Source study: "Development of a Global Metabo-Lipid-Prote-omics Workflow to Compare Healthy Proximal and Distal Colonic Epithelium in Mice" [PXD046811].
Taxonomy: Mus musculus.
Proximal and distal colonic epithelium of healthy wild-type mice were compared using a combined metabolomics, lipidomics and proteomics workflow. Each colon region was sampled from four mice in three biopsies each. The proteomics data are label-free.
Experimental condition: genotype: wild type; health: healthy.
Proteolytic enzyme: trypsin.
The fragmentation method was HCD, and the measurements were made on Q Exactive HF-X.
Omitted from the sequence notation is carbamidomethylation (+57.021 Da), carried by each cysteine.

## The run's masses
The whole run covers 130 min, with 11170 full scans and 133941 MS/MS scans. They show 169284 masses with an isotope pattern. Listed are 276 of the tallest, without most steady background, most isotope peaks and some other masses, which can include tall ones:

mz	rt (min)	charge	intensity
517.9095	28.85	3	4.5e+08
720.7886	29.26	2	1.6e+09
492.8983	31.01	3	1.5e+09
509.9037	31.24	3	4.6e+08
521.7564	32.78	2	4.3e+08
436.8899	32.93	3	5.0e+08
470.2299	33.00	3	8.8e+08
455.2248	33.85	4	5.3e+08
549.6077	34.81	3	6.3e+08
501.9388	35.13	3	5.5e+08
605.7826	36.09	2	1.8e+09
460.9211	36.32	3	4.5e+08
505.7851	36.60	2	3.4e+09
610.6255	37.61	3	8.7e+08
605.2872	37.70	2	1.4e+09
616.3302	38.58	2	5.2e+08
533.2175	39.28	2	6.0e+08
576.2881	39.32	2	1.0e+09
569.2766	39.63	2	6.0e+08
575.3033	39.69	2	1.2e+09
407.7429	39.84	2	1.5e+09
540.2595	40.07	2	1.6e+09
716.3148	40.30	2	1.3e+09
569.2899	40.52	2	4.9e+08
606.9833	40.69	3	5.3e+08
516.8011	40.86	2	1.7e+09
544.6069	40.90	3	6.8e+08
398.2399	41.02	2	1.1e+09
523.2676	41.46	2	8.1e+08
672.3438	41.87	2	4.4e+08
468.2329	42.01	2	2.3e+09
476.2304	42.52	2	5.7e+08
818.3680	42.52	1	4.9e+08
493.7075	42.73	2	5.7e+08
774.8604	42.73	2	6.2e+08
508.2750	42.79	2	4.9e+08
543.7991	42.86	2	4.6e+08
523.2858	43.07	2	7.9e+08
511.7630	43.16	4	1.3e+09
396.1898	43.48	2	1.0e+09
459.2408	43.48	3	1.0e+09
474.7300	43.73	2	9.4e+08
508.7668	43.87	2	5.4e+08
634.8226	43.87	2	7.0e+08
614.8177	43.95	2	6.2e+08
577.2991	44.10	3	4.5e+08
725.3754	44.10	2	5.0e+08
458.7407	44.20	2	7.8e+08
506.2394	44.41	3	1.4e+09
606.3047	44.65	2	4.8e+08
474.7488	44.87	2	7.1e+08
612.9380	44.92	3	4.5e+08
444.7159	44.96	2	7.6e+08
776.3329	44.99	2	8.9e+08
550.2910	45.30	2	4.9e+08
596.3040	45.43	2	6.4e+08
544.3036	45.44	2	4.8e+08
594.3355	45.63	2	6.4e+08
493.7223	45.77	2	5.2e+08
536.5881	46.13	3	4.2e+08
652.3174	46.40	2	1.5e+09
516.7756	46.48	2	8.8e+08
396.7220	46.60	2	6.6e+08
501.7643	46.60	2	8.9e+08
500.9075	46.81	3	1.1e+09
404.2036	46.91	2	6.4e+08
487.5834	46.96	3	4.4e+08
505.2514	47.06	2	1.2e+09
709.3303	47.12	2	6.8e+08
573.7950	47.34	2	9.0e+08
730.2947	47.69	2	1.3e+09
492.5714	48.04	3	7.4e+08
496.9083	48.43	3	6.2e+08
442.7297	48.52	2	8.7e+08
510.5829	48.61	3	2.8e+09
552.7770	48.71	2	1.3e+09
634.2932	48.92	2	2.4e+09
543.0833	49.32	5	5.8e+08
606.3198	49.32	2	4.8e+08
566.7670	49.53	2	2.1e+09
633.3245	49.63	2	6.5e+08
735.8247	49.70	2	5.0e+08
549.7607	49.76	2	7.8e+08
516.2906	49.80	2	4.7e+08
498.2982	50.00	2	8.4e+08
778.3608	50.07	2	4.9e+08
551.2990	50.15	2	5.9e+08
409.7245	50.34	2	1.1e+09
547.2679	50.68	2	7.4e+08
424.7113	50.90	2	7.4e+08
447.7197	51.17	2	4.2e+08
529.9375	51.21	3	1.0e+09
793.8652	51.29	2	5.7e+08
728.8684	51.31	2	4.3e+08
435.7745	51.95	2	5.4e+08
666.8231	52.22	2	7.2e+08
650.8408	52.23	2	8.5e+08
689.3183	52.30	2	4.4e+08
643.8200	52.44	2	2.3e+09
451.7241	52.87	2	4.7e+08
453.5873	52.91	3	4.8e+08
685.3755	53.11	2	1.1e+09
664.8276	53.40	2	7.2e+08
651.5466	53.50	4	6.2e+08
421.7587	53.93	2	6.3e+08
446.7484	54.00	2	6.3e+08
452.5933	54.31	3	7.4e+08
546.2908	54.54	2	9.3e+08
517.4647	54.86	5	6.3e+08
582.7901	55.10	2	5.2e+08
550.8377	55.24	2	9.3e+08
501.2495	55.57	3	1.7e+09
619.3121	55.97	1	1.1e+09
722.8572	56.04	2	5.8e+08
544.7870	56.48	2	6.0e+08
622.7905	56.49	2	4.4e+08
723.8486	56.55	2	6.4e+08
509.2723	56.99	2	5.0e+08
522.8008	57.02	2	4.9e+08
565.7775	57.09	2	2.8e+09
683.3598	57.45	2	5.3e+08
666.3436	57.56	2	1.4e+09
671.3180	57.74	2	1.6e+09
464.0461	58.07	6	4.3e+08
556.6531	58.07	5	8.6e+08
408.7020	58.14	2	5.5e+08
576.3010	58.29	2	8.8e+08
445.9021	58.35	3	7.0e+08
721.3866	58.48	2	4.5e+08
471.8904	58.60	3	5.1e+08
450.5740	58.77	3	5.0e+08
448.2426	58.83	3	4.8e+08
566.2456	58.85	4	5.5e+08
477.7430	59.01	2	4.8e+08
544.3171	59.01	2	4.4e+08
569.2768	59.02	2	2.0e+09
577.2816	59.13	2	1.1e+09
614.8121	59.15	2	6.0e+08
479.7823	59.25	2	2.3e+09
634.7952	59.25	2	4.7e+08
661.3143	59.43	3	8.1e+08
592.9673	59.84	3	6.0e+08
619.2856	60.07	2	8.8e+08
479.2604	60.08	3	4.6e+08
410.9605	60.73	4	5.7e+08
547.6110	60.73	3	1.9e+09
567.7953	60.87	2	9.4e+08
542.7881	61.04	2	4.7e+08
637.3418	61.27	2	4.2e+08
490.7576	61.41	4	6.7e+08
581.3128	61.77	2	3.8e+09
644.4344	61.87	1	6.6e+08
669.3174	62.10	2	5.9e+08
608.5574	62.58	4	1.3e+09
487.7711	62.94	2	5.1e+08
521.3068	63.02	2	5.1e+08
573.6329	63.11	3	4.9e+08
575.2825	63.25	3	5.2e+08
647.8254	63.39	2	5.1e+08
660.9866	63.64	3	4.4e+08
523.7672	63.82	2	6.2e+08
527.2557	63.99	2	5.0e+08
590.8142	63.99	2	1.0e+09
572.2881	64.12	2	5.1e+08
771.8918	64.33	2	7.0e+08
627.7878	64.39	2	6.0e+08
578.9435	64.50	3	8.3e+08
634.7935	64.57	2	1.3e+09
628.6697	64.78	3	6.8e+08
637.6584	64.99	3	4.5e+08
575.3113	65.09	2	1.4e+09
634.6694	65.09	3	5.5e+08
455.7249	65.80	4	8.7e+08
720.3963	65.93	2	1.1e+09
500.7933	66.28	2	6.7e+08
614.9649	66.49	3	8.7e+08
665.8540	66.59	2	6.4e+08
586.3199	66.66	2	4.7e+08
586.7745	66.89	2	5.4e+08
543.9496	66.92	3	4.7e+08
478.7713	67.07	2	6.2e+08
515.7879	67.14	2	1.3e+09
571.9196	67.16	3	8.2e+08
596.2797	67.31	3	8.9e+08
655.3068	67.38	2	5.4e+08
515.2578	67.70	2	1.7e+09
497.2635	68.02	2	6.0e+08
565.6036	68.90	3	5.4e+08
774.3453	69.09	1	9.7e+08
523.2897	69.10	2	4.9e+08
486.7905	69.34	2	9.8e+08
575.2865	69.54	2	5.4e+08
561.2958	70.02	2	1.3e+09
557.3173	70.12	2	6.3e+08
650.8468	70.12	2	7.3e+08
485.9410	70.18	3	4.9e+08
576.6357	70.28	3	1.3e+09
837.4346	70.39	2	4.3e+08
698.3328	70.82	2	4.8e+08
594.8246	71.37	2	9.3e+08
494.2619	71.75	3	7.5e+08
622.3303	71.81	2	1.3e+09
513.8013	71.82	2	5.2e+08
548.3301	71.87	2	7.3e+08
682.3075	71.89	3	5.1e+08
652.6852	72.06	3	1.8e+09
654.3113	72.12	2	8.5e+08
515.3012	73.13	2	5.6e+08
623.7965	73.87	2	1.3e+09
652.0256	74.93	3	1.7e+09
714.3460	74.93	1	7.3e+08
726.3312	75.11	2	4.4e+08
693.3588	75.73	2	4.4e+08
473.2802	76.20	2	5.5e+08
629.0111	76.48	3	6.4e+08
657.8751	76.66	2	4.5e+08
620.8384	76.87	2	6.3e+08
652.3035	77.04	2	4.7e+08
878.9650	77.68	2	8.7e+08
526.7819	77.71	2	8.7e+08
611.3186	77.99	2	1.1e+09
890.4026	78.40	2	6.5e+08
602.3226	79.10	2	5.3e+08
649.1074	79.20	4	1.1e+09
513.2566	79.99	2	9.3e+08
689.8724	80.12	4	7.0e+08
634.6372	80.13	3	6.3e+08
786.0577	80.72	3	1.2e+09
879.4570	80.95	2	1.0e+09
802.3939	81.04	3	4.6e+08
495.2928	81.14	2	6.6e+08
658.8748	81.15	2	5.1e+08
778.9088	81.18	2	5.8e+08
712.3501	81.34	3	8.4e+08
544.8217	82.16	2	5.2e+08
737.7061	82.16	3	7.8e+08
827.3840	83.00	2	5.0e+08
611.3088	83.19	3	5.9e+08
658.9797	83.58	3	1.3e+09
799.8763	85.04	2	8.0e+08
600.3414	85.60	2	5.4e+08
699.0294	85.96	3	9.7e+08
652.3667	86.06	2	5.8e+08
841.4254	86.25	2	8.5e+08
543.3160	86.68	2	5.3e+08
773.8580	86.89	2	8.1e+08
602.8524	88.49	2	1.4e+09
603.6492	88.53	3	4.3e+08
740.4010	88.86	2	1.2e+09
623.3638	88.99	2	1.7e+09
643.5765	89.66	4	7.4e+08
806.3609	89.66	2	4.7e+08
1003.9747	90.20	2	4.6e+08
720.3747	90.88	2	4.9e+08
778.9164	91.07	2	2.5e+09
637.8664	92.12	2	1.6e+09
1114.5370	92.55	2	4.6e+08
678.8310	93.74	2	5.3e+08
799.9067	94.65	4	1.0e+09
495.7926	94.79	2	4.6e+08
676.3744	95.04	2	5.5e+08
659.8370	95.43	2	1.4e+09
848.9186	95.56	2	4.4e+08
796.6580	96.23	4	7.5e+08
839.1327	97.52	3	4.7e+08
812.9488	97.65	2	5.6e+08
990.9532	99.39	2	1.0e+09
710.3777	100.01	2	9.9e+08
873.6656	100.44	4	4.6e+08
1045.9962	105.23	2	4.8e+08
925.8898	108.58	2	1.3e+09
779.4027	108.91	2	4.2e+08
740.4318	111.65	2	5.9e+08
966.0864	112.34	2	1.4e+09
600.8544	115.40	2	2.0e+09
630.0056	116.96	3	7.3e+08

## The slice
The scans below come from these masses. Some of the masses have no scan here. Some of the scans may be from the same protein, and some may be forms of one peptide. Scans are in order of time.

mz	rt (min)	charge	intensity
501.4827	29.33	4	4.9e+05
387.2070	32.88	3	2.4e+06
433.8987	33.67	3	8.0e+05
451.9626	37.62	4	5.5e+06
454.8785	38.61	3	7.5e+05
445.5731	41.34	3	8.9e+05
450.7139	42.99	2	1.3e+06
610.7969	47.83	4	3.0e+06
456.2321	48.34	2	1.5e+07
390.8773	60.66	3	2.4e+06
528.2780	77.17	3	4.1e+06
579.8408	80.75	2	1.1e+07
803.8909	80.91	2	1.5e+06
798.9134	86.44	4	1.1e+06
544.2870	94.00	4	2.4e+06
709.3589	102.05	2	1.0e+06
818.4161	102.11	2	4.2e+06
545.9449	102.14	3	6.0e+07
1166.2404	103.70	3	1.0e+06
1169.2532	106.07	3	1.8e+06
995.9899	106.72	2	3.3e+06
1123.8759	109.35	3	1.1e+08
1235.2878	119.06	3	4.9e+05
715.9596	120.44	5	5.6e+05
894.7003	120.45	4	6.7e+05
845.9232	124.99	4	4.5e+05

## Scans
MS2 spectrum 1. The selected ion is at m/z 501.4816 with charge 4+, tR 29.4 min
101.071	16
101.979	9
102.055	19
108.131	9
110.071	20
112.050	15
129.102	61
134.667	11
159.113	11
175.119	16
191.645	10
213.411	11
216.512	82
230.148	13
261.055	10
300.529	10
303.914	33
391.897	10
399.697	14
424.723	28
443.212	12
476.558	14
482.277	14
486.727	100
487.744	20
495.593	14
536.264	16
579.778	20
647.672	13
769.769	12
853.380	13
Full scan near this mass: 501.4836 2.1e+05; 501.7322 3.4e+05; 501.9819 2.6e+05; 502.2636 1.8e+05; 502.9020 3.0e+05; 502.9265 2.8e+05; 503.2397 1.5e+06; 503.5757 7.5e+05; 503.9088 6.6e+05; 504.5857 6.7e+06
Peptide: TKNEEENSVSSNSDHGLR
Est. probability: 90%
Protein: Sterile alpha motif domain-containing protein 9-like (Samd9l, Q69Z37)
Interpreted peaks: 486.727 (y9++), 110.071 (imm. H), 579.778 (y11++), 102.055 (imm. E), 175.119 (y1), 536.264 (y10++), 399.697 (y7++), 482.277 (y4), 230.148 (b2), 443.212 (y8++)

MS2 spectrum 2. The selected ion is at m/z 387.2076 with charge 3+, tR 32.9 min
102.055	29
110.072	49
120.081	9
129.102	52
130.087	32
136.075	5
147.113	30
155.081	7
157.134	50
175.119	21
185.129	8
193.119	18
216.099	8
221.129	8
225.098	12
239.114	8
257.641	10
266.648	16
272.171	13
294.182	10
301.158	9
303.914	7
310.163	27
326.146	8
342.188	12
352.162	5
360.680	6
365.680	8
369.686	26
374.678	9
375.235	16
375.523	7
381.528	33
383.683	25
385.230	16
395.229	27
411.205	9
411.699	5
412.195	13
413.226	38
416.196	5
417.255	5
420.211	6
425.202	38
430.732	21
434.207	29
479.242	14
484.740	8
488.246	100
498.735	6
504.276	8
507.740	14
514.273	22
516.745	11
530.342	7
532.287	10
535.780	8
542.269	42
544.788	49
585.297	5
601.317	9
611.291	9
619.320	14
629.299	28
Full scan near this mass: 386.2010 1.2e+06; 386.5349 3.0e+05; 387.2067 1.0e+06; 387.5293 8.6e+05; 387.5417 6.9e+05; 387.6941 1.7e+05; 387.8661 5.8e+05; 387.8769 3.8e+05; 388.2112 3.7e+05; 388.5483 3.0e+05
Peptide: ALDREAETVR
Est. probability: 99%
Protein: Desmocollin-2 (Dsc2, P55292)
Interpreted peaks: 488.246 (y8++), 157.134 (a2), 544.788 (y9++), 381.528 (parent-NH3+++), 102.055 (imm. E), 430.732 (y7++), 175.119 (y1), 375.235 (y3), 479.242 (y8-H2O++), 484.740 (b9-NH3++), 185.129 (b2), 535.780 (y9-H2O++), 504.276 (y4), 585.297 (b5)

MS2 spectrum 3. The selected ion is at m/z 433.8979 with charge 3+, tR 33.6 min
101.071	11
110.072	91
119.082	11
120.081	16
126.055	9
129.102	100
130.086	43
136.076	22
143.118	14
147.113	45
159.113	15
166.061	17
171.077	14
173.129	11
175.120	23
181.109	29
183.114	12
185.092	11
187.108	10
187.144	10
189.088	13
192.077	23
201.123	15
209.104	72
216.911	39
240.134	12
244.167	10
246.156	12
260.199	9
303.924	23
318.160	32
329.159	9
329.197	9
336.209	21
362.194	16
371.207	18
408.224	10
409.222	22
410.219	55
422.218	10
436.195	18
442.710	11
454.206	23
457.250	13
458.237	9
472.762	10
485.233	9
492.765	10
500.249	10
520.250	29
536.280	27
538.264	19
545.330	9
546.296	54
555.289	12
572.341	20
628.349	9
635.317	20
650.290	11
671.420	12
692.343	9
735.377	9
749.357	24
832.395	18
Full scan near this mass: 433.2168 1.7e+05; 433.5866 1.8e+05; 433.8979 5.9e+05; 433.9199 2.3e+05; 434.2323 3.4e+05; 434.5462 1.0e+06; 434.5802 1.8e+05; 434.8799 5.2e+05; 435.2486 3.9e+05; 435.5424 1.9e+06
Peptide: AHFTRDPSQLK
Est. probability: 99%
Protein: Membrane-associated guanylate kinase, WW and PDZ domain-containing protein 3 (Magi3, Q9EQJ9)
Interpreted peaks: 129.102 (y1-H2O), 110.072 (imm. H), 209.104 (b2), 410.219 (y10+++), 546.296 (y9++), 147.113 (y1), 130.086 (y1-NH3), 181.109 (a2), 520.250 (FTRD internal), 572.341 (y5), 120.081 (imm. F), 101.071 (imm. Q), 472.762 (y8++), 260.199 (y2)
Probable second peptide in the scan: HASASVGGPEAYR (3+), giving 175.120 (y1), 409.222 (y3), 454.206 (b5), 538.264 (y4), 635.317 (y5), 749.357 (y7)

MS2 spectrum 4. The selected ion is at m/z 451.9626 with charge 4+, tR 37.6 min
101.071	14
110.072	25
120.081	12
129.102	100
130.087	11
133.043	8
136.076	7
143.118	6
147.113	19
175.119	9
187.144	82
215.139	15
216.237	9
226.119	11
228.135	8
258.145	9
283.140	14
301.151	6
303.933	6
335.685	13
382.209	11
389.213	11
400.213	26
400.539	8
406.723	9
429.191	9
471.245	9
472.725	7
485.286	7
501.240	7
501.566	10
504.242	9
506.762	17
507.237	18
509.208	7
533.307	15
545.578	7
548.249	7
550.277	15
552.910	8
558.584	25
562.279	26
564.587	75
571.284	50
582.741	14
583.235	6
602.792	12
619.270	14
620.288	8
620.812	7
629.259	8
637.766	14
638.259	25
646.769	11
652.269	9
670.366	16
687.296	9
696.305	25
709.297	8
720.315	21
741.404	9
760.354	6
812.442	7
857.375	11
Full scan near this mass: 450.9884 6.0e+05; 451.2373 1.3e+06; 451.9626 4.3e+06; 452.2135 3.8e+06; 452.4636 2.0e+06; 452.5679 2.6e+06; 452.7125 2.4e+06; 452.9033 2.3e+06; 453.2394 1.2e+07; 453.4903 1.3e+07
Peptide: LGDKVQFCHTDDNQK
Est. probability: 99%
Protein: Desmocollin-2 (Dsc2, P55292)
Interpreted peaks: 129.102 (y1-H2O), 564.587 (y14+++), 696.305 (y11++), 110.072 (imm. H), 638.259 (y10-NH3++), 720.315 (y6), 147.113 (y1), 507.237 (y12+++), 101.071 (imm. Q), 637.766 (y10-H2O++), 619.270 (y5), 582.741 (y9++), 120.081 (imm. F), 646.769 (y10++), 389.213 (y3), 857.375 (y7), 130.087 (y1-NH3), 429.191 (y7++), 504.242 (y4), 687.296 (y11-H2O++), 258.145 (a3), 133.043 (imm. C(cam)), 509.208 (y8++), 545.578 (y13+++), 760.354 (y12++), 301.151 (GDK internal), 143.118 (a2)
Probable second peptide in the scan: TIEAEAAHGTVTR (3+), giving 175.119 (y1), 215.139 (b2), 533.307 (y5), 670.366 (y6), 741.404 (y7), 812.442 (y8)

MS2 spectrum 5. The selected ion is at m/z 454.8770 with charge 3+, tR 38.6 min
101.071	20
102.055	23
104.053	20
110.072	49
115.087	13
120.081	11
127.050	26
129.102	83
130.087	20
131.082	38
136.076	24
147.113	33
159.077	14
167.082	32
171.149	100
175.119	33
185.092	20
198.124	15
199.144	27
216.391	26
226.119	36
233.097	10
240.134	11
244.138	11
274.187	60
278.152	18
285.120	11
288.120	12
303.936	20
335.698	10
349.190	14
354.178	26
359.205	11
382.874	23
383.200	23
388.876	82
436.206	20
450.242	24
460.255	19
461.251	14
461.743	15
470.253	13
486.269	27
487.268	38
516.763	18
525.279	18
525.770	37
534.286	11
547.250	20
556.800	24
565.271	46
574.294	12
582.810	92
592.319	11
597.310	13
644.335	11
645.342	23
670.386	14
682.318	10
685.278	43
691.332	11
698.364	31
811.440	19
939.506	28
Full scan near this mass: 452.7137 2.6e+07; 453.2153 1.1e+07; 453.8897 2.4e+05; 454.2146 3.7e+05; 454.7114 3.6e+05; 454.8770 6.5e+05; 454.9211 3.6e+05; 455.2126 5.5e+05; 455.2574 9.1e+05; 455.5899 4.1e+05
Peptide: GD(-h2o)ASKEDIDTAMK
Est. probability: 25%
Close rivals: GDASKED(-h2o)IDTAMK 25%; GDAS(-h2o)KEDIDTAMK 20%; GDASKE(-h2o)DIDTAMK 15%
Protein: Hydroxyacyl-coenzyme A dehydrogenase, mitochondrial (Hadh, Q61425)
Interpreted peaks for the first candidate: 129.102 (y1-H2O), 565.271 (y5), 685.278 (b7), 525.770 (y9++), 147.113 (y1), 127.050 (a2), 450.242 (y4), 102.055 (imm. E), 104.053 (imm. M), 130.087 (y1-NH3), 547.250 (y5-H2O), 278.152 (y2), 516.763 (y9-H2O++), 349.190 (y3)

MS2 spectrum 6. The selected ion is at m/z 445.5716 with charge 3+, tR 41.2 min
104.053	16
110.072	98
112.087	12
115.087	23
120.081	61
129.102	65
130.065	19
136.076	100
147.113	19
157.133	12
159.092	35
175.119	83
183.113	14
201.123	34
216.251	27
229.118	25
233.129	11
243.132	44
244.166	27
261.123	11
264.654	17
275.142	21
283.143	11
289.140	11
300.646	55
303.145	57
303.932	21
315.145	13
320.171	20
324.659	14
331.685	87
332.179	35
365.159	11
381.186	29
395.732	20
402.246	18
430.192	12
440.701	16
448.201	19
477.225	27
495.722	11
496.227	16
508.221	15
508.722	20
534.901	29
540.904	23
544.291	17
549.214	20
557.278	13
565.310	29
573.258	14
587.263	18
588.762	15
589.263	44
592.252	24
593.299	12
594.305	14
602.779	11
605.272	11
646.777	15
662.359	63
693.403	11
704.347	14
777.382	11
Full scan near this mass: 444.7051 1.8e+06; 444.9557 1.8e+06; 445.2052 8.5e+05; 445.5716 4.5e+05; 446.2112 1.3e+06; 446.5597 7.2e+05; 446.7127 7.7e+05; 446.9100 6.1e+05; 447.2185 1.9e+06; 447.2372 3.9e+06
Peptide: YFHPPPHLQAK
Est. probability: 90%
Protein: Muscleblind-like protein 3 (Mbnl3, Q8R003)
Interpreted peaks: 136.076 (imm. Y), 110.072 (imm. H), 129.102 (y1-H2O), 120.081 (imm. F), 201.123 (y2-NH3), 395.732 (y7++), 448.201 (b3), 147.113 (y1), 430.192 (b3-H2O), 693.403 (y6), 283.143 (a2)

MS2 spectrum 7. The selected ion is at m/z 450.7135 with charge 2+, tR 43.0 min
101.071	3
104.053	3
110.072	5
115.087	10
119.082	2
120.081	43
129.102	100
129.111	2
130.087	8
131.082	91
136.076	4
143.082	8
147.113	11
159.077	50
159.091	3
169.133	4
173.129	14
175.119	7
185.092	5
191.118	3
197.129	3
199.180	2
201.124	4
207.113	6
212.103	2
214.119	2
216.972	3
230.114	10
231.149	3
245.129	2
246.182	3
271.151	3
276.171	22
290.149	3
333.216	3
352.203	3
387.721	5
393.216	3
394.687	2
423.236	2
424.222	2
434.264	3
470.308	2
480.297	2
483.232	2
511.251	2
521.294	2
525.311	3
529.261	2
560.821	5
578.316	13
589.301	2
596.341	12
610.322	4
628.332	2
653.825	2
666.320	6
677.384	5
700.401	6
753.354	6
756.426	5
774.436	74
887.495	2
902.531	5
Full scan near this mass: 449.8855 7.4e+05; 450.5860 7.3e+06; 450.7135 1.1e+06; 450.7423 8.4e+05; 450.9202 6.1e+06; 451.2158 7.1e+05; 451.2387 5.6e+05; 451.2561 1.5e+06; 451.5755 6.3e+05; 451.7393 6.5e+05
Peptide: FSNETFR
Est. probability: 90%
Protein: Sterile alpha motif domain-containing protein 9-like (Samd9l, Q69Z37)
Interpreted peaks: 120.081 (imm. F), 175.119 (y1), 753.354 (y6), 666.320 (y5), 207.113 (a2), 423.236 (y3)
Probable second peptide in the scan: SAAAFKPVGSTSVK (3+), giving 147.113 (y1), 159.077 (b2), 230.114 (b3), 246.182 (y2), 333.216 (y3), 434.264 (y4), 521.294 (y5), 578.316 (y6), 677.384 (y7), 774.436 (y8), 902.531 (y9)

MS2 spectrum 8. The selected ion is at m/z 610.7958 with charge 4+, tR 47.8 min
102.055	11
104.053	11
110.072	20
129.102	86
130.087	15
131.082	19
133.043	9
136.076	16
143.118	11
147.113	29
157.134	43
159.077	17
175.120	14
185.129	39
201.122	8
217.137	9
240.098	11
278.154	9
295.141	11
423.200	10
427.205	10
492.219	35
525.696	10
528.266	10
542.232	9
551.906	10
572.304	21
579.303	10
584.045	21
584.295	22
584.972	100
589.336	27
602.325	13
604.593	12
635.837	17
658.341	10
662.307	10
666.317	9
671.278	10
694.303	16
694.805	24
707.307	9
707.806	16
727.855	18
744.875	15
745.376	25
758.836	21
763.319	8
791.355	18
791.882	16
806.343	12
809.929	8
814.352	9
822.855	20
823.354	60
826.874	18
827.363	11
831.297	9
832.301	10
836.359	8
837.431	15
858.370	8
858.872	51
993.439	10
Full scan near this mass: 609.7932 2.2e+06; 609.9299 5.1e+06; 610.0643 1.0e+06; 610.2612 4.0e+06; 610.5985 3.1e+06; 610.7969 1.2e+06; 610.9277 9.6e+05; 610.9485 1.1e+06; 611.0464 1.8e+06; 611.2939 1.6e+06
Peptide: no peptide assigned

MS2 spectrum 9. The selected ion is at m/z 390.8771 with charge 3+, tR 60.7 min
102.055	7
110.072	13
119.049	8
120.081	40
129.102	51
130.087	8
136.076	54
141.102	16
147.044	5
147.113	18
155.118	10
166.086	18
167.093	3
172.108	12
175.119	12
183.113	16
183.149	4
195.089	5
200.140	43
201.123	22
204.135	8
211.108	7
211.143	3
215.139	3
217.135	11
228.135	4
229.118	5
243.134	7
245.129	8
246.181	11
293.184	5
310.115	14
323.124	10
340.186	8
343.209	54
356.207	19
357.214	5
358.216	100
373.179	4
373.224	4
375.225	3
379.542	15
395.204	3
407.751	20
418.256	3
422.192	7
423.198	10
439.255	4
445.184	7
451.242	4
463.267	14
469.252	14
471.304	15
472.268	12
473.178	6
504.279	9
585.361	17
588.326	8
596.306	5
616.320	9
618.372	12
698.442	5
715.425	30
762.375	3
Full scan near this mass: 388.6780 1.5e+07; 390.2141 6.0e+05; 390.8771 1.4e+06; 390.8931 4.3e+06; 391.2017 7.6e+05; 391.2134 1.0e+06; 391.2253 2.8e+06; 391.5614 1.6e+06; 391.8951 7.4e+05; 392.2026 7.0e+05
Peptide: YDGHLPIEVK
Est. probability: 99%
Protein: Nicotinamide phosphoribosyltransferase (Nampt, Q99KQ4)
Interpreted peaks: 136.076 (imm. Y), 129.102 (y1-H2O), 147.113 (y1), 585.361 (y5), 110.072 (imm. H), 246.181 (y2), 504.279 (y9++), 130.087 (y1-NH3), 445.184 (a4), 102.055 (imm. E), 473.178 (b4), 293.184 (y5++), 357.214 (y3-H2O), 698.442 (y6), 375.225 (y3), 418.256 (y7++)
Probable second peptide in the scan: NIEVPFKPAR (3+), giving 175.119 (y1), 228.135 (b2), 343.209 (y3), 471.304 (y4), 618.372 (y5), 715.425 (y6)

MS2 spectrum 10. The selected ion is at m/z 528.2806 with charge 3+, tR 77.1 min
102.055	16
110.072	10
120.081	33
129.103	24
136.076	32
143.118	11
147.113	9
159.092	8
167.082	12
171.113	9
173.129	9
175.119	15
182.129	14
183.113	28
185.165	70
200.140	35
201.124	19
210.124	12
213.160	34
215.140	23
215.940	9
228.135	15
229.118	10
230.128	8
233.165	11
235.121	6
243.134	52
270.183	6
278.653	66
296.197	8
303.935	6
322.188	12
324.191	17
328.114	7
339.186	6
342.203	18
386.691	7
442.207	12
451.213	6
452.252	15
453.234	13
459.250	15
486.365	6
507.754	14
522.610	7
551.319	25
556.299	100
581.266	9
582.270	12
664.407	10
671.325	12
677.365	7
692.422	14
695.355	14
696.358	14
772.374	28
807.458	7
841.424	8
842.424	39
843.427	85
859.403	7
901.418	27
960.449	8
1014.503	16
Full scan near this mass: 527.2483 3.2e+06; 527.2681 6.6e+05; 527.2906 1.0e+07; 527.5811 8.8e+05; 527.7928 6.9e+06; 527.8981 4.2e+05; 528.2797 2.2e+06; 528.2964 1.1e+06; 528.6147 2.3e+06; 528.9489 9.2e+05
Peptide: QVIEVLETDPHFR
Est. probability: 99%
Protein: Nucleobindin-2 (Nucb2, P81117)
Interpreted peaks: 556.299 (y4), 185.165 (VI-CO internal), 278.653 (y4++), 243.134 (IE internal), 200.140 (a2), 213.160 (VI internal), 120.081 (imm. F), 772.374 (y6), 901.418 (y7), 551.319 (b5-H2O), 215.140 (IE-CO internal), 201.124 (EV-CO internal), 342.203 (VIE internal), 324.191 (b3-NH3), 102.055 (imm. E), 1014.503 (y8), 459.250 (y3), 452.252 (b4-H2O), 228.135 (b2), 175.119 (y1), 507.754 (y8++), 453.234 (b4-NH3), 210.124 (b2-H2O), 322.188 (y2), 671.325 (y5), 442.207 (y7-H2O++), 229.118 (EV internal), 664.407 (b6-H2O), 110.072 (imm. H), 230.128 (y3++), 386.691 (y6++), 522.610 (parent-NH3+++), 235.121 (PH internal), 451.213 (y7++)

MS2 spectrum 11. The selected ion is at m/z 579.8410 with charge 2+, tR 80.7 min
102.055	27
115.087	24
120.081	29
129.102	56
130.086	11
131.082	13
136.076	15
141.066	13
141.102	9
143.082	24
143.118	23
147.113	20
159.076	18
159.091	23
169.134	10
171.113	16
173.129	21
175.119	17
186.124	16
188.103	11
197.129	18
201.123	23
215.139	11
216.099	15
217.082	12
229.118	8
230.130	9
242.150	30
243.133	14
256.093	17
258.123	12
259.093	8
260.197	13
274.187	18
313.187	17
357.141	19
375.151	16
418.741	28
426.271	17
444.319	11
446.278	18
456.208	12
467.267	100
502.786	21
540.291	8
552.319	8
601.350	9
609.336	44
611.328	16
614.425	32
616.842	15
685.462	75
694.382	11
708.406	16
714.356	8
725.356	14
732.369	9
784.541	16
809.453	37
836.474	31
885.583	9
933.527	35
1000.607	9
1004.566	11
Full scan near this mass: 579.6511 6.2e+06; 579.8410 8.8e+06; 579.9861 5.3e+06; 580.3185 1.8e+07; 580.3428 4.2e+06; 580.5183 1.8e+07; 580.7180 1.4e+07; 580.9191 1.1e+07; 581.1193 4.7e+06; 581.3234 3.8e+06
Peptide: GTDTVAGIALIK
Est. probability: 99%
Protein: Nicotinamide phosphoribosyltransferase (Nampt, Q99KQ4)
Interpreted peaks: 685.462 (y7), 129.102 (y1-H2O), 614.425 (y6), 242.150 (AGI internal), 147.113 (y1), 357.141 (b4-H2O), 159.076 (b2), 313.187 (AGIA internal), 256.093 (b3-H2O), 375.151 (b4), 141.066 (b2-H2O), 260.197 (y2), 131.082 (a2), 456.208 (b5-H2O), 444.319 (y4), 130.086 (y1-NH3), 1000.607 (y10), 885.583 (y9)

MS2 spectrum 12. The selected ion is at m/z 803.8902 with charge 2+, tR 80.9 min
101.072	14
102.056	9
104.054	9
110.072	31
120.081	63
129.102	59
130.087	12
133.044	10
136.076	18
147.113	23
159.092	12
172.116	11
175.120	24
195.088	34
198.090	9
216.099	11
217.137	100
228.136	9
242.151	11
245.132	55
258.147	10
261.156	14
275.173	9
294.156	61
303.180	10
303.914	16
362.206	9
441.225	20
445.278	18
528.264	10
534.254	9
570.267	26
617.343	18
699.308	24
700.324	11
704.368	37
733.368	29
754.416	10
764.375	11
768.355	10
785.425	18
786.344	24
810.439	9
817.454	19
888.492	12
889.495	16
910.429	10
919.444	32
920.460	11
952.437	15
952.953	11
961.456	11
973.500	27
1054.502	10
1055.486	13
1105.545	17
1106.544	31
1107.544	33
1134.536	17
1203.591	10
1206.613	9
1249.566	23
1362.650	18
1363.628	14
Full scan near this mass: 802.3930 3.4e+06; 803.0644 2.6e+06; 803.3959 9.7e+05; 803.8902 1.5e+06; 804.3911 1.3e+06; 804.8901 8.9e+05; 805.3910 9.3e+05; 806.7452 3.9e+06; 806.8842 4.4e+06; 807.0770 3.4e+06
Peptide: MILDSQWCQGLQK
Est. probability: 99%
Protein: Membrane-associated guanylate kinase, WW and PDZ domain-containing protein 3 (Magi3, Q9EQJ9)
Interpreted peaks: 217.137 (a2), 129.102 (y1-H2O), 245.132 (b2), 919.444 (y7), 733.368 (y6), 1249.566 (y10), 147.113 (y1), 1362.650 (y11), 445.278 (y4), 1134.536 (y9), 101.072 (imm. Q), 159.092 (imm. W), 130.087 (y1-NH3), 258.147 (y2-NH3), 133.044 (imm. C(cam)), 104.054 (imm. M), 275.173 (y2)
Probable second peptide in the scan: FLHDPSATQGFVGCALSSNIQR (3+), giving 175.120 (y1), 303.180 (y2), 704.368 (y6), 817.454 (y7), 888.492 (y8), 1054.502 (b10), 1105.545 (y10)

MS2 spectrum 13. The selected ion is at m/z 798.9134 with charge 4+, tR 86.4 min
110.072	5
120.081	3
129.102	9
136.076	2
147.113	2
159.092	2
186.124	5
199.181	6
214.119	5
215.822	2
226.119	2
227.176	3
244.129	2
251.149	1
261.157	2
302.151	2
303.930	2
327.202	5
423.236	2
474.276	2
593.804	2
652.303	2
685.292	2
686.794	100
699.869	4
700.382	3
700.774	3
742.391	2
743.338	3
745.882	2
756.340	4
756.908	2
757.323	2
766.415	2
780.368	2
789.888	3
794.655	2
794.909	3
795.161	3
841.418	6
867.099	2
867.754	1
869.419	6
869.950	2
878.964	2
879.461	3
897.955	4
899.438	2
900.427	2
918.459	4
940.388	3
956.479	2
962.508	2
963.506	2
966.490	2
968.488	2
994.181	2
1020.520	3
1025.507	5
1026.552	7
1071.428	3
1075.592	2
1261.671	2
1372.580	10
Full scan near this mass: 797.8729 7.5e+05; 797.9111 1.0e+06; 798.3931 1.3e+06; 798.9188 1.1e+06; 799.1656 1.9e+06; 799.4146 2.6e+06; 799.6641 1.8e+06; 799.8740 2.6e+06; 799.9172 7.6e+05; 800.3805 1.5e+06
Peptide: NVLLHQAGEIWHISASPADKGVLATCYNK
Est. probability: 99%
Protein: EARP and GARP complex-interacting protein 1 (Eipr1, Q8K0G5)
Interpreted peaks: 129.102 (y1-H2O), 841.418 (y16++), 869.419 (y7), 327.202 (b3), 1025.507 (y9), 186.124 (a2), 110.072 (imm. H), 214.119 (b2), 699.869 (b12++), 756.340 (y6), 918.459 (y25+++), 897.955 (y17++), 1020.520 (b19++), 794.909 (parent-NH3++++ iso1), 795.161 (parent-NH3++++ iso2), 879.461 (b16++ iso1), 685.292 (y5), 159.092 (imm. W), 147.113 (y1), 966.490 (y18++), 136.076 (imm. Y), 878.964 (b16++), 742.391 (b21+++), 261.157 (y2), 1261.671 (b11), 1075.592 (b10), 869.950 (b16-H2O++), 968.488 (y8), 962.508 (b9), 794.655 (parent-NH3++++), 244.129 (y2-NH3)
Probable second peptide in the scan: IIPGFMCQGGDFTR (2+), giving 227.176 (b2), 423.236 (y3), 652.303 (y6), 780.368 (y7), 1372.580 (y12)

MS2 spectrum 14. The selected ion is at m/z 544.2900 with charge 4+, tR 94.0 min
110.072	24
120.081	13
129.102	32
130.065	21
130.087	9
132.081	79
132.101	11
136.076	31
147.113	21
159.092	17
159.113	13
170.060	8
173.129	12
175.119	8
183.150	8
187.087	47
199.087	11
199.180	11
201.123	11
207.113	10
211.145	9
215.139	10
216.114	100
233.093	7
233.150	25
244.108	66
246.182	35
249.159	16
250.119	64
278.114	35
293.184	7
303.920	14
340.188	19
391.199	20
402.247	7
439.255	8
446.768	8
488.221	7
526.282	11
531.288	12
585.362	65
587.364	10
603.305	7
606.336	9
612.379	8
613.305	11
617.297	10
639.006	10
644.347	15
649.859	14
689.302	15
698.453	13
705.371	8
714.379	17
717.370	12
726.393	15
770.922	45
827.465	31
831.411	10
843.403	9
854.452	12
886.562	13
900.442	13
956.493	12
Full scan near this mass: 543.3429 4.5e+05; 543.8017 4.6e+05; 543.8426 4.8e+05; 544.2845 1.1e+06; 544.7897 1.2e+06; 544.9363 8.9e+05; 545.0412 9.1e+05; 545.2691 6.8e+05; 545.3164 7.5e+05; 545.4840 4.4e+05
Relative to scan 9, this peptide measures about 1003.52 Da heavier. Recurring here: that scan's y1, y2, y5, y5++ and y6.
Peptide: GWNYILEKYDGHLPIEVK
Est. probability: 99%
Protein: Nicotinamide phosphoribosyltransferase (Nampt, Q99KQ4)
Interpreted peaks: 216.114 (a2), 244.108 (b2), 585.362 (y5), 250.119 (NY-CO internal), 770.922 (y13++), 246.182 (y2), 278.114 (NY internal), 129.102 (y1-H2O), 827.465 (y14++), 136.076 (imm. Y), 110.072 (imm. H), 147.113 (y1), 391.199 (NYI internal), 340.188 (PIE internal), 159.092 (imm. W), 714.379 (y12++), 644.347 (y16+++), 649.859 (y11++), 698.453 (y6), 130.087 (y1-NH3), 606.336 (y15+++), 211.145 (LP internal), 439.255 (PIEV internal), 705.371 (y12-H2O++), 183.150 (LP-CO internal), 446.768 (y8++), 293.184 (y5++)

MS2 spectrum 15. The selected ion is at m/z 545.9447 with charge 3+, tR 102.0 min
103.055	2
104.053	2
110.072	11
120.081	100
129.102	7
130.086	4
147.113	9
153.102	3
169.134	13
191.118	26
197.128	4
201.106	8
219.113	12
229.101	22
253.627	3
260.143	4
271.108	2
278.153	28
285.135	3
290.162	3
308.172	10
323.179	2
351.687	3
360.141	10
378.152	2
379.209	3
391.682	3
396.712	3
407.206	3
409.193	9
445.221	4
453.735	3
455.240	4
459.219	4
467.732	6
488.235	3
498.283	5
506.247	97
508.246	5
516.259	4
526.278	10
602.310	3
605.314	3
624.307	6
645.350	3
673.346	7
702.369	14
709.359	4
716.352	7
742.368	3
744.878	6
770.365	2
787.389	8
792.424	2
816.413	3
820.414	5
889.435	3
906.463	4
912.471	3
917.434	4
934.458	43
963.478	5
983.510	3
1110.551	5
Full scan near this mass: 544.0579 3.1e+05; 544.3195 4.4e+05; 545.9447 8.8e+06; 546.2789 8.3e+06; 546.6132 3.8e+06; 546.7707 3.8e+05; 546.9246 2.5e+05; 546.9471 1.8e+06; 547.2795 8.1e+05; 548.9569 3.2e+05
Peptide: FAGLHFFNPVPMMK
Est. probability: 99%
Protein: Hydroxyacyl-coenzyme A dehydrogenase, mitochondrial (Hadh, Q61425)
Interpreted peaks: 120.081 (imm. F), 506.247 (y4), 934.458 (b8), 278.153 (y2), 191.118 (a2), 229.101 (PM internal), 702.369 (y6), 169.134 (PV-CO internal), 219.113 (b2), 110.072 (imm. H), 360.141 (PMM internal), 308.172 (GLH internal), 526.278 (b5), 409.193 (y3), 147.113 (y1), 201.106 (PM-CO internal), 673.346 (b6), 129.102 (y1-H2O), 624.307 (y10++), 744.878 (y13++), 467.732 (b8++), 820.414 (b7), 1110.551 (y9), 963.478 (y8), 498.283 (a5), 709.359 (y12++), 260.143 (y2-H2O), 516.259 (b9++), 906.463 (a8), 197.128 (PV internal), 917.434 (b8-NH3), 455.240 (GLHF internal), 130.086 (y1-NH3), 459.219 (b8-NH3++), 816.413 (y7), 285.135 (HF internal), 379.209 (AGLH internal), 645.350 (a6), 351.687 (y6++), 605.314 (y5), 253.627 (y4++), 488.235 (y4-H2O), 104.053 (imm. M), 792.424 (a7)

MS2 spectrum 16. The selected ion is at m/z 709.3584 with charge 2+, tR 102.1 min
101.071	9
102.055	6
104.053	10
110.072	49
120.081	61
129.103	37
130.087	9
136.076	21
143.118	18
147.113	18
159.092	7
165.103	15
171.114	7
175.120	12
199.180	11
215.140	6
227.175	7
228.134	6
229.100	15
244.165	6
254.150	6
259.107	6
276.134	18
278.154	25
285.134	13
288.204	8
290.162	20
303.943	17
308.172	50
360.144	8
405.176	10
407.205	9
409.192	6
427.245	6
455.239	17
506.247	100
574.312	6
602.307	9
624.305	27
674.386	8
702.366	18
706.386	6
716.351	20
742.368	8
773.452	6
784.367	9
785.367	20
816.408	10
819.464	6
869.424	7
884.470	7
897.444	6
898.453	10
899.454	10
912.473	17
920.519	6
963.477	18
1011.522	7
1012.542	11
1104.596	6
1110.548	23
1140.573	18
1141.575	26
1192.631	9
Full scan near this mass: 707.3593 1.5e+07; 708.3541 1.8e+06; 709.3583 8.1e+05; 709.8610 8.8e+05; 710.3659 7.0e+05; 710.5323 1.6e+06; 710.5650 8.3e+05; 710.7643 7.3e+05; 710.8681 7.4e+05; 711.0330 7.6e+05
Relative to scan 15, this peptide measures about 218.11 Da lighter. The peaks in common include scan 15's y2, y3, y4, y6, y7, y8, y9 and y10++. Shifted by that mass, divided by the ion's charge: that scan's b5 to 308.172 (b3 here), b6 to 455.239 (b4 here), b7 to 602.307 (b5 here), b8 to 716.351 (b6 here), b9++ to 407.205 (b7++ here).
Peptide: GLHFFNPVPMMK
Est. probability: 99%
Protein: Hydroxyacyl-coenzyme A dehydrogenase, mitochondrial (Hadh, Q61425)
Interpreted peaks: 506.247 (y4), 120.081 (imm. F), 308.172 (b3), 110.072 (imm. H), 129.103 (y1-H2O), 624.305 (y10++), 278.154 (y2), 1110.548 (y9), 716.351 (b6), 290.162 (b3-H2O), 1140.573 (b10), 963.477 (y8), 702.366 (y6), 147.113 (y1), 143.118 (a2), 912.473 (b8), 455.239 (b4), 229.100 (PM internal), 285.134 (HF internal), 816.408 (y7), 104.053 (imm. M), 407.205 (b7++), 130.087 (y1-NH3), 602.307 (b5), 360.144 (PMM internal), 171.114 (b2), 409.192 (y3), 427.245 (a4), 574.312 (a5)

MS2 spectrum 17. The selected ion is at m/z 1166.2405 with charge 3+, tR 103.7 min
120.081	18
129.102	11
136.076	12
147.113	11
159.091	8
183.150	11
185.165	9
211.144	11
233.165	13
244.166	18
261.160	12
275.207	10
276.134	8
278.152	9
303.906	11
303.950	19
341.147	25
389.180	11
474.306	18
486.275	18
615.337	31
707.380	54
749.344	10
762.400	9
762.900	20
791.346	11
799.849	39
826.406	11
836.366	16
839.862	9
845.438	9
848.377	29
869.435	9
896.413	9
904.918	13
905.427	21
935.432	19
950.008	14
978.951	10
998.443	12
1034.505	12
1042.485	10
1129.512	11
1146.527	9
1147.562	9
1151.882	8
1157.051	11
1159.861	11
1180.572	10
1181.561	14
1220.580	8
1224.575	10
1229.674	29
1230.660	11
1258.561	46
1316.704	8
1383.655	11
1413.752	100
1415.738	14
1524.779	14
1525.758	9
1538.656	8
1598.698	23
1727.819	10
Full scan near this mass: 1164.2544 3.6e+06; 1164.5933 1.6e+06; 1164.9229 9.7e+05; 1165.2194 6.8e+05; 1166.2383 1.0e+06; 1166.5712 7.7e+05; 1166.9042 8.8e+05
Peptide: FILDGWHEMEPENPLFQPSPSMNNLVAQKK
Est. probability: 90%
Protein: Hydroxyacyl-coenzyme A dehydrogenase, mitochondrial (Hadh, Q61425)
Interpreted peaks: 1413.752 (y13), 707.380 (y13++), 1258.561 (b10), 799.849 (b13++), 615.337 (y11++), 848.377 (b14++), 1229.674 (y11), 341.147 (PEN internal), 1598.698 (b13), 905.427 (b15++ iso1), 762.900 (y14-NH3++), 486.275 (PLFQ internal), 120.081 (imm. F), 474.306 (y4), 950.008 (y17++), 1524.779 (y14-NH3), 904.918 (b15++), 233.165 (a2), 261.160 (b2), 183.150 (PL-CO internal), 791.346 (b13-NH3++), 129.102 (y1-H2O), 147.113 (y1), 211.144 (PL internal), 1129.512 (b9), 275.207 (y2), 1042.485 (b17++), 869.435 (b7), 896.413 (b15-NH3++), 762.400 (y14-H2O++), 839.862 (b14-NH3++), 159.091 (imm. W), 276.134 (FQ internal), 1316.704 (y12)

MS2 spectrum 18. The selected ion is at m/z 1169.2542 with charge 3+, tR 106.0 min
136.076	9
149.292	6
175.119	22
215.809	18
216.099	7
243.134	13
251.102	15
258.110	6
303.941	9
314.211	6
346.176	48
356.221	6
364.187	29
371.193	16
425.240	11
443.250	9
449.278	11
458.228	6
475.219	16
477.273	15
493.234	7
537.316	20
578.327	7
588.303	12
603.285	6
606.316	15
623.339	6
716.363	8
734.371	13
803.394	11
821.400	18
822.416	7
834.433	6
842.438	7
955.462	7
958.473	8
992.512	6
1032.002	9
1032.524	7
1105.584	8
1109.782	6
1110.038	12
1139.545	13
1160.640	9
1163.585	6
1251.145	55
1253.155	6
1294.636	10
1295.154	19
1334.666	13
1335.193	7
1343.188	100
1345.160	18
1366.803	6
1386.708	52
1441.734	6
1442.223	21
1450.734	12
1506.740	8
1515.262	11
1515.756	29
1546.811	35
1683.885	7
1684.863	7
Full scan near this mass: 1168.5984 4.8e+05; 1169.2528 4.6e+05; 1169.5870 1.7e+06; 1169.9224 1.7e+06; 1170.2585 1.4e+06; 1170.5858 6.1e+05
Peptide: YSILEQSPSPPMLFTMHPSTGVITTTSAQLDR
Est. probability: 90%
Protein: Desmocollin-2 (Dsc2, P55292)
Interpreted peaks: 1343.188 (y25++), 1251.145 (y23++), 1386.708 (y26++), 346.176 (b3-H2O), 1546.811 (y15), 364.187 (b3), 1515.756 (y28++ iso1), 175.119 (y1), 1442.223 (y27-NH3++), 821.400 (b7), 371.193 (LEQ internal), 477.273 (b4), 606.316 (b5), 251.102 (b2), 243.134 (LE internal), 1334.666 (y25-NH3++), 734.371 (b6), 1450.734 (y27++), 588.303 (b5-H2O), 803.394 (b7-H2O), 1515.262 (y28++), 449.278 (a4), 1294.636 (y24++), 443.250 (SILE internal), 136.076 (imm. Y), 1032.002 (y19++), 1506.740 (y28-NH3++), 958.473 (y18++), 1105.584 (y10), 716.363 (b6-H2O), 1683.885 (y16), 842.438 (y16++), 216.099 (QS internal), 258.110 (EQ internal), 1163.585 (parent-NH3+++), 356.221 (ILE internal), 992.512 (y9), 458.228 (LEQS internal), 1441.734 (y27-H2O++), 314.211 (SIL internal)

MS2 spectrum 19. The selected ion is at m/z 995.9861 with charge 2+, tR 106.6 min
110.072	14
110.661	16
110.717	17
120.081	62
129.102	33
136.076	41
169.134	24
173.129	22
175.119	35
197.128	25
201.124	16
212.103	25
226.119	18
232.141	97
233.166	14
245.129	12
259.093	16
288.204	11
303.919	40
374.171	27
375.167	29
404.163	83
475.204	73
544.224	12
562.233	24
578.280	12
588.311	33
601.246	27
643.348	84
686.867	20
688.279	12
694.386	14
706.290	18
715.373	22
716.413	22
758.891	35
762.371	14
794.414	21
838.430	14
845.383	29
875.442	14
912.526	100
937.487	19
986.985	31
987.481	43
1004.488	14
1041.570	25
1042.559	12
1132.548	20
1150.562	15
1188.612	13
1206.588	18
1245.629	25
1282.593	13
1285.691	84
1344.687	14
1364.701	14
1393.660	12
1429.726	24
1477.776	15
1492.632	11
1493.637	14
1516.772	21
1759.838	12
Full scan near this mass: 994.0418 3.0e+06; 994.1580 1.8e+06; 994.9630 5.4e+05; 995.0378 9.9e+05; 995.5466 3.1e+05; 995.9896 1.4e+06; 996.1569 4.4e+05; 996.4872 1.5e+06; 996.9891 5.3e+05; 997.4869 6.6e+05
Peptide: EEVTGMVLQELTEEDLR
Est. probability: 90%
Protein: Sterile alpha motif domain-containing protein 9-like (Samd9l, Q69Z37)
Interpreted peaks: 987.481 (b9), 175.119 (y1), 986.985 (parent-H2O++), 1245.629 (y10), 1132.548 (y9), 259.093 (b2), 762.371 (y6), 1004.488 (y8), 1344.687 (y11), 875.442 (y7), 288.204 (y2)

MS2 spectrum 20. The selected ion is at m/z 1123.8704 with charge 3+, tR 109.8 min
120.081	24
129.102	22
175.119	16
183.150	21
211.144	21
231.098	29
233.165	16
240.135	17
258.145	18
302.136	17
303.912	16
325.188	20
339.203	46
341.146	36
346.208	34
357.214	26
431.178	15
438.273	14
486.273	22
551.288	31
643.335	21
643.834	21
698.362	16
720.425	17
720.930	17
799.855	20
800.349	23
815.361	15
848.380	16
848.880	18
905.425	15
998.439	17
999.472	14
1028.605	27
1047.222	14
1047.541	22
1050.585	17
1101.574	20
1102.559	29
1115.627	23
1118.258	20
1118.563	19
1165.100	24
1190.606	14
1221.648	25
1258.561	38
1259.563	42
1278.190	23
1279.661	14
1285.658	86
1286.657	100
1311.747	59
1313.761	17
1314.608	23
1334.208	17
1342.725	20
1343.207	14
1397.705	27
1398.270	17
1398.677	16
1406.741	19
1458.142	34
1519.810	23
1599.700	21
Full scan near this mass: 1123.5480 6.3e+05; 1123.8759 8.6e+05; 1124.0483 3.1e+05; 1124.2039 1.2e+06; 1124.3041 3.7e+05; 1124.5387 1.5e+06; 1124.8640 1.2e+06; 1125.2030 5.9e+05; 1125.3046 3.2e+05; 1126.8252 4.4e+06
Peptide: FILDGWHEMEPEN(deam)PLFQPSPSMNNLVAQK
Est. probability: 45%
Close rivals: FILDGWHEMEPENPLFQPSPSMNNLVAQK selected as M+1 5%; other 50%
Protein: Hydroxyacyl-coenzyme A dehydrogenase, mitochondrial (Hadh, Q61425), if the peptide is right
Interpreted peaks for the first candidate: 1286.657 (y12 iso1), 1285.658 (y12), 1259.563 (b10 iso1), 1258.561 (b10), 346.208 (y3), 551.288 (y10++), 120.081 (imm. F), 800.349 (b13++), 486.273 (PLFQ internal), 129.102 (y1-H2O), 643.834 (y12++ iso1), 1599.700 (b13), 643.335 (y12++), 1101.574 (y10), 848.880 (b14++), 258.145 (y2-NH3), 698.362 (y13-H2O++), 233.165 (a2), 905.425 (b15++), 999.472 (y18-NH3++)

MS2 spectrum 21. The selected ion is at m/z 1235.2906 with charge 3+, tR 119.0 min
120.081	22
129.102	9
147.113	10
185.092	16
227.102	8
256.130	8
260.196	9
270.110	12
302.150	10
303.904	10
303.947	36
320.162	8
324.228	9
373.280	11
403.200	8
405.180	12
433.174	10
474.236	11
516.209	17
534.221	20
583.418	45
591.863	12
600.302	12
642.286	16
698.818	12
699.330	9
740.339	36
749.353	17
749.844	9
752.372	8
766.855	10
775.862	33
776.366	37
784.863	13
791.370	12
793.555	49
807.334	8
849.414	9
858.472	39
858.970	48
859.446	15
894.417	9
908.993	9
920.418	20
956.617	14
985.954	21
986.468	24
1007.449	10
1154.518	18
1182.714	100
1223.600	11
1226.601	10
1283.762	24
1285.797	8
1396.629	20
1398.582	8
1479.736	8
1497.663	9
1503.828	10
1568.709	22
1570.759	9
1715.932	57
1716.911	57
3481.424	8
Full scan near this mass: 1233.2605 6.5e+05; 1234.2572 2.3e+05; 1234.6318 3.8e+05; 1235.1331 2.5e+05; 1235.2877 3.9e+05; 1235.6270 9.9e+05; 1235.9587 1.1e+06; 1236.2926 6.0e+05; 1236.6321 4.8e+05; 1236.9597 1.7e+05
Peptide: VDREQYESFELTAFATTPDGYTPEYPLPLLIK
Est. probability: 99%
Protein: Desmocollin-2 (Dsc2, P55292)
Interpreted peaks: 1182.714 (y10), 1715.932 (y15), 793.555 (y7), 858.970 (y15++ iso1), 583.418 (y5), 858.472 (y15++), 776.366 (b13-NH3++), 740.339 (b12-H2O++), 775.862 (b13-H2O++), 1283.762 (y11), 986.468 (b17-NH3++), 1568.709 (b13), 120.081 (imm. F), 985.954 (b17-H2O++), 534.221 (PDGYT internal), 920.418 (b7), 1396.629 (b11), 1154.518 (b9), 749.353 (b12++), 642.286 (b10++), 956.617 (y8), 784.863 (b13++), 591.863 (y10++), 270.110 (PDG internal), 600.302 (PEYPL internal), 791.370 (b6), 698.818 (b11++), 373.280 (y3), 1503.828 (y13), 433.174 (PDGY internal), 147.113 (y1), 1007.449 (b8), 302.150 (TAF-H2O internal), 908.993 (y16++), 1497.663 (b12), 129.102 (y1-H2O), 260.196 (y2), 324.228 (LPL internal), 320.162 (TAF internal), 227.102 (PE internal)

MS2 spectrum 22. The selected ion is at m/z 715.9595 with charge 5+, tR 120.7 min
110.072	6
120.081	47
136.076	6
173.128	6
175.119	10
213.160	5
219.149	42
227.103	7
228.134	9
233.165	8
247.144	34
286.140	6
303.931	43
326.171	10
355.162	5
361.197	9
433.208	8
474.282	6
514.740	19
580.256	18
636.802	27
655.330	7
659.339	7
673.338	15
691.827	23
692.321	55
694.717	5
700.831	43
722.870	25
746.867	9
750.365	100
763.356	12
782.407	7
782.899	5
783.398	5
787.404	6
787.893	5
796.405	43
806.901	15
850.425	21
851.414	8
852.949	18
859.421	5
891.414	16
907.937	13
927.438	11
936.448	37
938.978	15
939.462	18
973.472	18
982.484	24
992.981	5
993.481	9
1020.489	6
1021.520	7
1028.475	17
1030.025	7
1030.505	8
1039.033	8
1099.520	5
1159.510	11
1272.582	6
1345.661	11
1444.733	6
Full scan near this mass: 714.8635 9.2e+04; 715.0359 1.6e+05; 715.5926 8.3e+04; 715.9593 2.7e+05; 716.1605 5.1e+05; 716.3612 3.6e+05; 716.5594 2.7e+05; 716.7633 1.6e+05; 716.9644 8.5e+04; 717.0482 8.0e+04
Peptide: FVADSKDKEPEVVFIGDSLVQLMHQCEIWR
Est. probability: 99%
Protein: Platelet-activating factor acetylhydrolase IB subunit alpha1 (Pafah1b3, Q61205)
Interpreted peaks: 750.365 (y11++), 692.321 (y10-NH3++), 120.081 (imm. F), 796.405 (b14++), 700.831 (y10++), 219.149 (a2), 936.448 (y15++), 247.144 (b2), 636.802 (y9++), 722.870 (b13++), 982.484 (b18++), 691.827 (y10-H2O++), 850.425 (y13++), 514.740 (y7++), 580.256 (y8++), 852.949 (b15++), 973.472 (b18-H2O++), 1028.475 (y7), 891.414 (y6), 806.901 (y12++), 673.338 (b12++), 938.978 (b17++), 907.937 (y14++), 763.356 (b7), 1159.510 (y8), 927.438 (y15-H2O++), 1345.661 (b12), 175.119 (y1), 326.171 (PEV internal), 993.481 (y16++ iso1), 228.134 (VQ internal), 361.197 (y2), 433.208 (b4), 1039.033 (b19++), 1030.505 (b19-NH3++), 1030.025 (b19-H2O++), 655.330 (b18+++), 227.103 (EP internal), 286.140 (VAD internal), 1020.489 (b9), 787.404 (b14-H2O++), 1444.733 (b13), 110.072 (imm. H), 474.282 (y3), 992.981 (y16++), 787.893 (b14-NH3++), 213.160 (LV internal)

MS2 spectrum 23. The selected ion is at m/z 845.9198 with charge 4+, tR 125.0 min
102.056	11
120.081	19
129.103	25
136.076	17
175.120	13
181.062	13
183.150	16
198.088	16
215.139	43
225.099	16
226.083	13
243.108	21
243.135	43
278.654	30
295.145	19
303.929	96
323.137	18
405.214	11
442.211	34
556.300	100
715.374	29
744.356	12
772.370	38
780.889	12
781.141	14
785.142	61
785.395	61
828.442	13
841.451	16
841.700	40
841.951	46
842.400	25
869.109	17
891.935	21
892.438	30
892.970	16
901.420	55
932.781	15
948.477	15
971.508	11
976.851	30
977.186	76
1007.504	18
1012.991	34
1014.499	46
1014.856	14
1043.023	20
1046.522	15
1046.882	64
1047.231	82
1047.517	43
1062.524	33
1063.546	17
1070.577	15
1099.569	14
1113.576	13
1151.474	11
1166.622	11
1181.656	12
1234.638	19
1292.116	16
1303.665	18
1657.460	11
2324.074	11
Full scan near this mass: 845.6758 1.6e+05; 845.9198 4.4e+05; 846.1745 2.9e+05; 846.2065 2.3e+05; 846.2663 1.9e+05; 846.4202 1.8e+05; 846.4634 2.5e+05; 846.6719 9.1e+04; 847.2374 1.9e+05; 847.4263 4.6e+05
Peptide: IEPPDTGLYYDEYLKQVIEVLETDPHFR selected as M+1
Est. probability: 60%
Close rivals: IEPPDTGLYYDEYLKQ(deam)VIEVLETDPHFR 30%
Protein: Nucleobindin-2 (Nucb2, P81117)
Interpreted peaks for the first candidate: 556.300 (y4), 785.142 (y26++++), 785.395 (y26++++ iso1), 901.420 (y7), 1014.499 (y8), 215.139 (a2), 243.135 (b2), 772.370 (y6), 442.211 (y7-H2O++), 1012.991 (b17++), 278.654 (y4++), 120.081 (imm. F), 136.076 (imm. Y), 1046.522 (y26+++), 1113.576 (y9), 175.120 (y1), 102.056 (imm. E)

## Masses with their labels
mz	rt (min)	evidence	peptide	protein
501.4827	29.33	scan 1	TKNEEENSVSSNSDHGLR	Samd9l
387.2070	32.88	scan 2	ALDREAETVR	Dsc2
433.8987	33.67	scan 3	AHFTRDPSQLK	Magi3
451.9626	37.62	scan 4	LGDKVQFCHTDDNQK	Dsc2
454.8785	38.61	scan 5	GD(-h2o)ASKEDIDTAMK (site uncertain)	Hadh
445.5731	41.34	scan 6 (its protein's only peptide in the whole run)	YFHPPPHLQAK	Mbnl3 (rests on one peptide)
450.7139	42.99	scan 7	FSNETFR	Samd9l
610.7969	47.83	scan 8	not assigned	-
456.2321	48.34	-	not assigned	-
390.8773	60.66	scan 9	YDGHLPIEVK	Nampt
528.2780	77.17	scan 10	QVIEVLETDPHFR	Nucb2
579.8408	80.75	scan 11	GTDTVAGIALIK	Nampt
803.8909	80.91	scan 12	MILDSQWCQGLQK	Magi3
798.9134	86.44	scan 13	NVLLHQAGEIWHISASPADKGVLATCYNK	Eipr1
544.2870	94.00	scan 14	GWNYILEKYDGHLPIEVK	Nampt
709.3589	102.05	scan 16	GLHFFNPVPMMK	Hadh
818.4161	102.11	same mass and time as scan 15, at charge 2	FAGLHFFNPVPMMK	Hadh
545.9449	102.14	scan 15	FAGLHFFNPVPMMK	Hadh
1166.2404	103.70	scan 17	FILDGWHEMEPENPLFQPSPSMNNLVAQKK	Hadh
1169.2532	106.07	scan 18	YSILEQSPSPPMLFTMHPSTGVITTTSAQLDR	Dsc2
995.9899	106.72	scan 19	EEVTGMVLQELTEEDLR	Samd9l
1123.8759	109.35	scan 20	FILDGWHEMEPEN(deam)PLFQPSPSMNNLVAQK (only a guess)	Hadh, if the peptide is right
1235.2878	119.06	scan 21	VDREQYESFELTAFATTPDGYTPEYPLPLLIK	Dsc2
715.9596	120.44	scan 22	FVADSKDKEPEVVFIGDSLVQLMHQCEIWR	Pafah1b3
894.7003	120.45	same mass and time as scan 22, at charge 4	FVADSKDKEPEVVFIGDSLVQLMHQCEIWR	Pafah1b3
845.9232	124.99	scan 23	IEPPDTGLYYDEYLKQVIEVLETDPHFR selected as M+1 (uncertain)	Nucb2

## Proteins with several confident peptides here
- Scans 1, 7 and 19: 3 peptides of Sterile alpha motif domain-containing protein 9-like (Samd9l, Q69Z37). These scans cover residues 40-56, 103-120 and 213-219 of its 1561 residues.
- Scans 2, 4, 18 and 21: 4 peptides of Desmocollin-2 (Dsc2, P55292). These scans cover residues 201-232, 282-313, 532-541 and 835-849 of its 902 residues.
- Scans 3 and 12: 2 peptides of Membrane-associated guanylate kinase, WW and PDZ domain-containing protein 3 (Magi3, Q9EQJ9). These scans cover residues 398-408 and 606-618 of its 1476 residues.
- Scans 5, 15, 16 and 17: 4 peptides of Hydroxyacyl-coenzyme A dehydrogenase, mitochondrial (Hadh, Q61425). These scans cover residues 166-179, 237-249 and 272-301 of its 314 residues. Scan 20 may belong here too.
- Scans 9, 11 and 14: 3 peptides of Nicotinamide phosphoribosyltransferase (Nampt, Q99KQ4). These scans cover residues 100-117 and 217-228 of its 491 residues.
- Scans 10 and 23: 2 peptides of Nucleobindin-2 (Nucb2, P81117). These scans cover residues 45-72 of its 420 residues.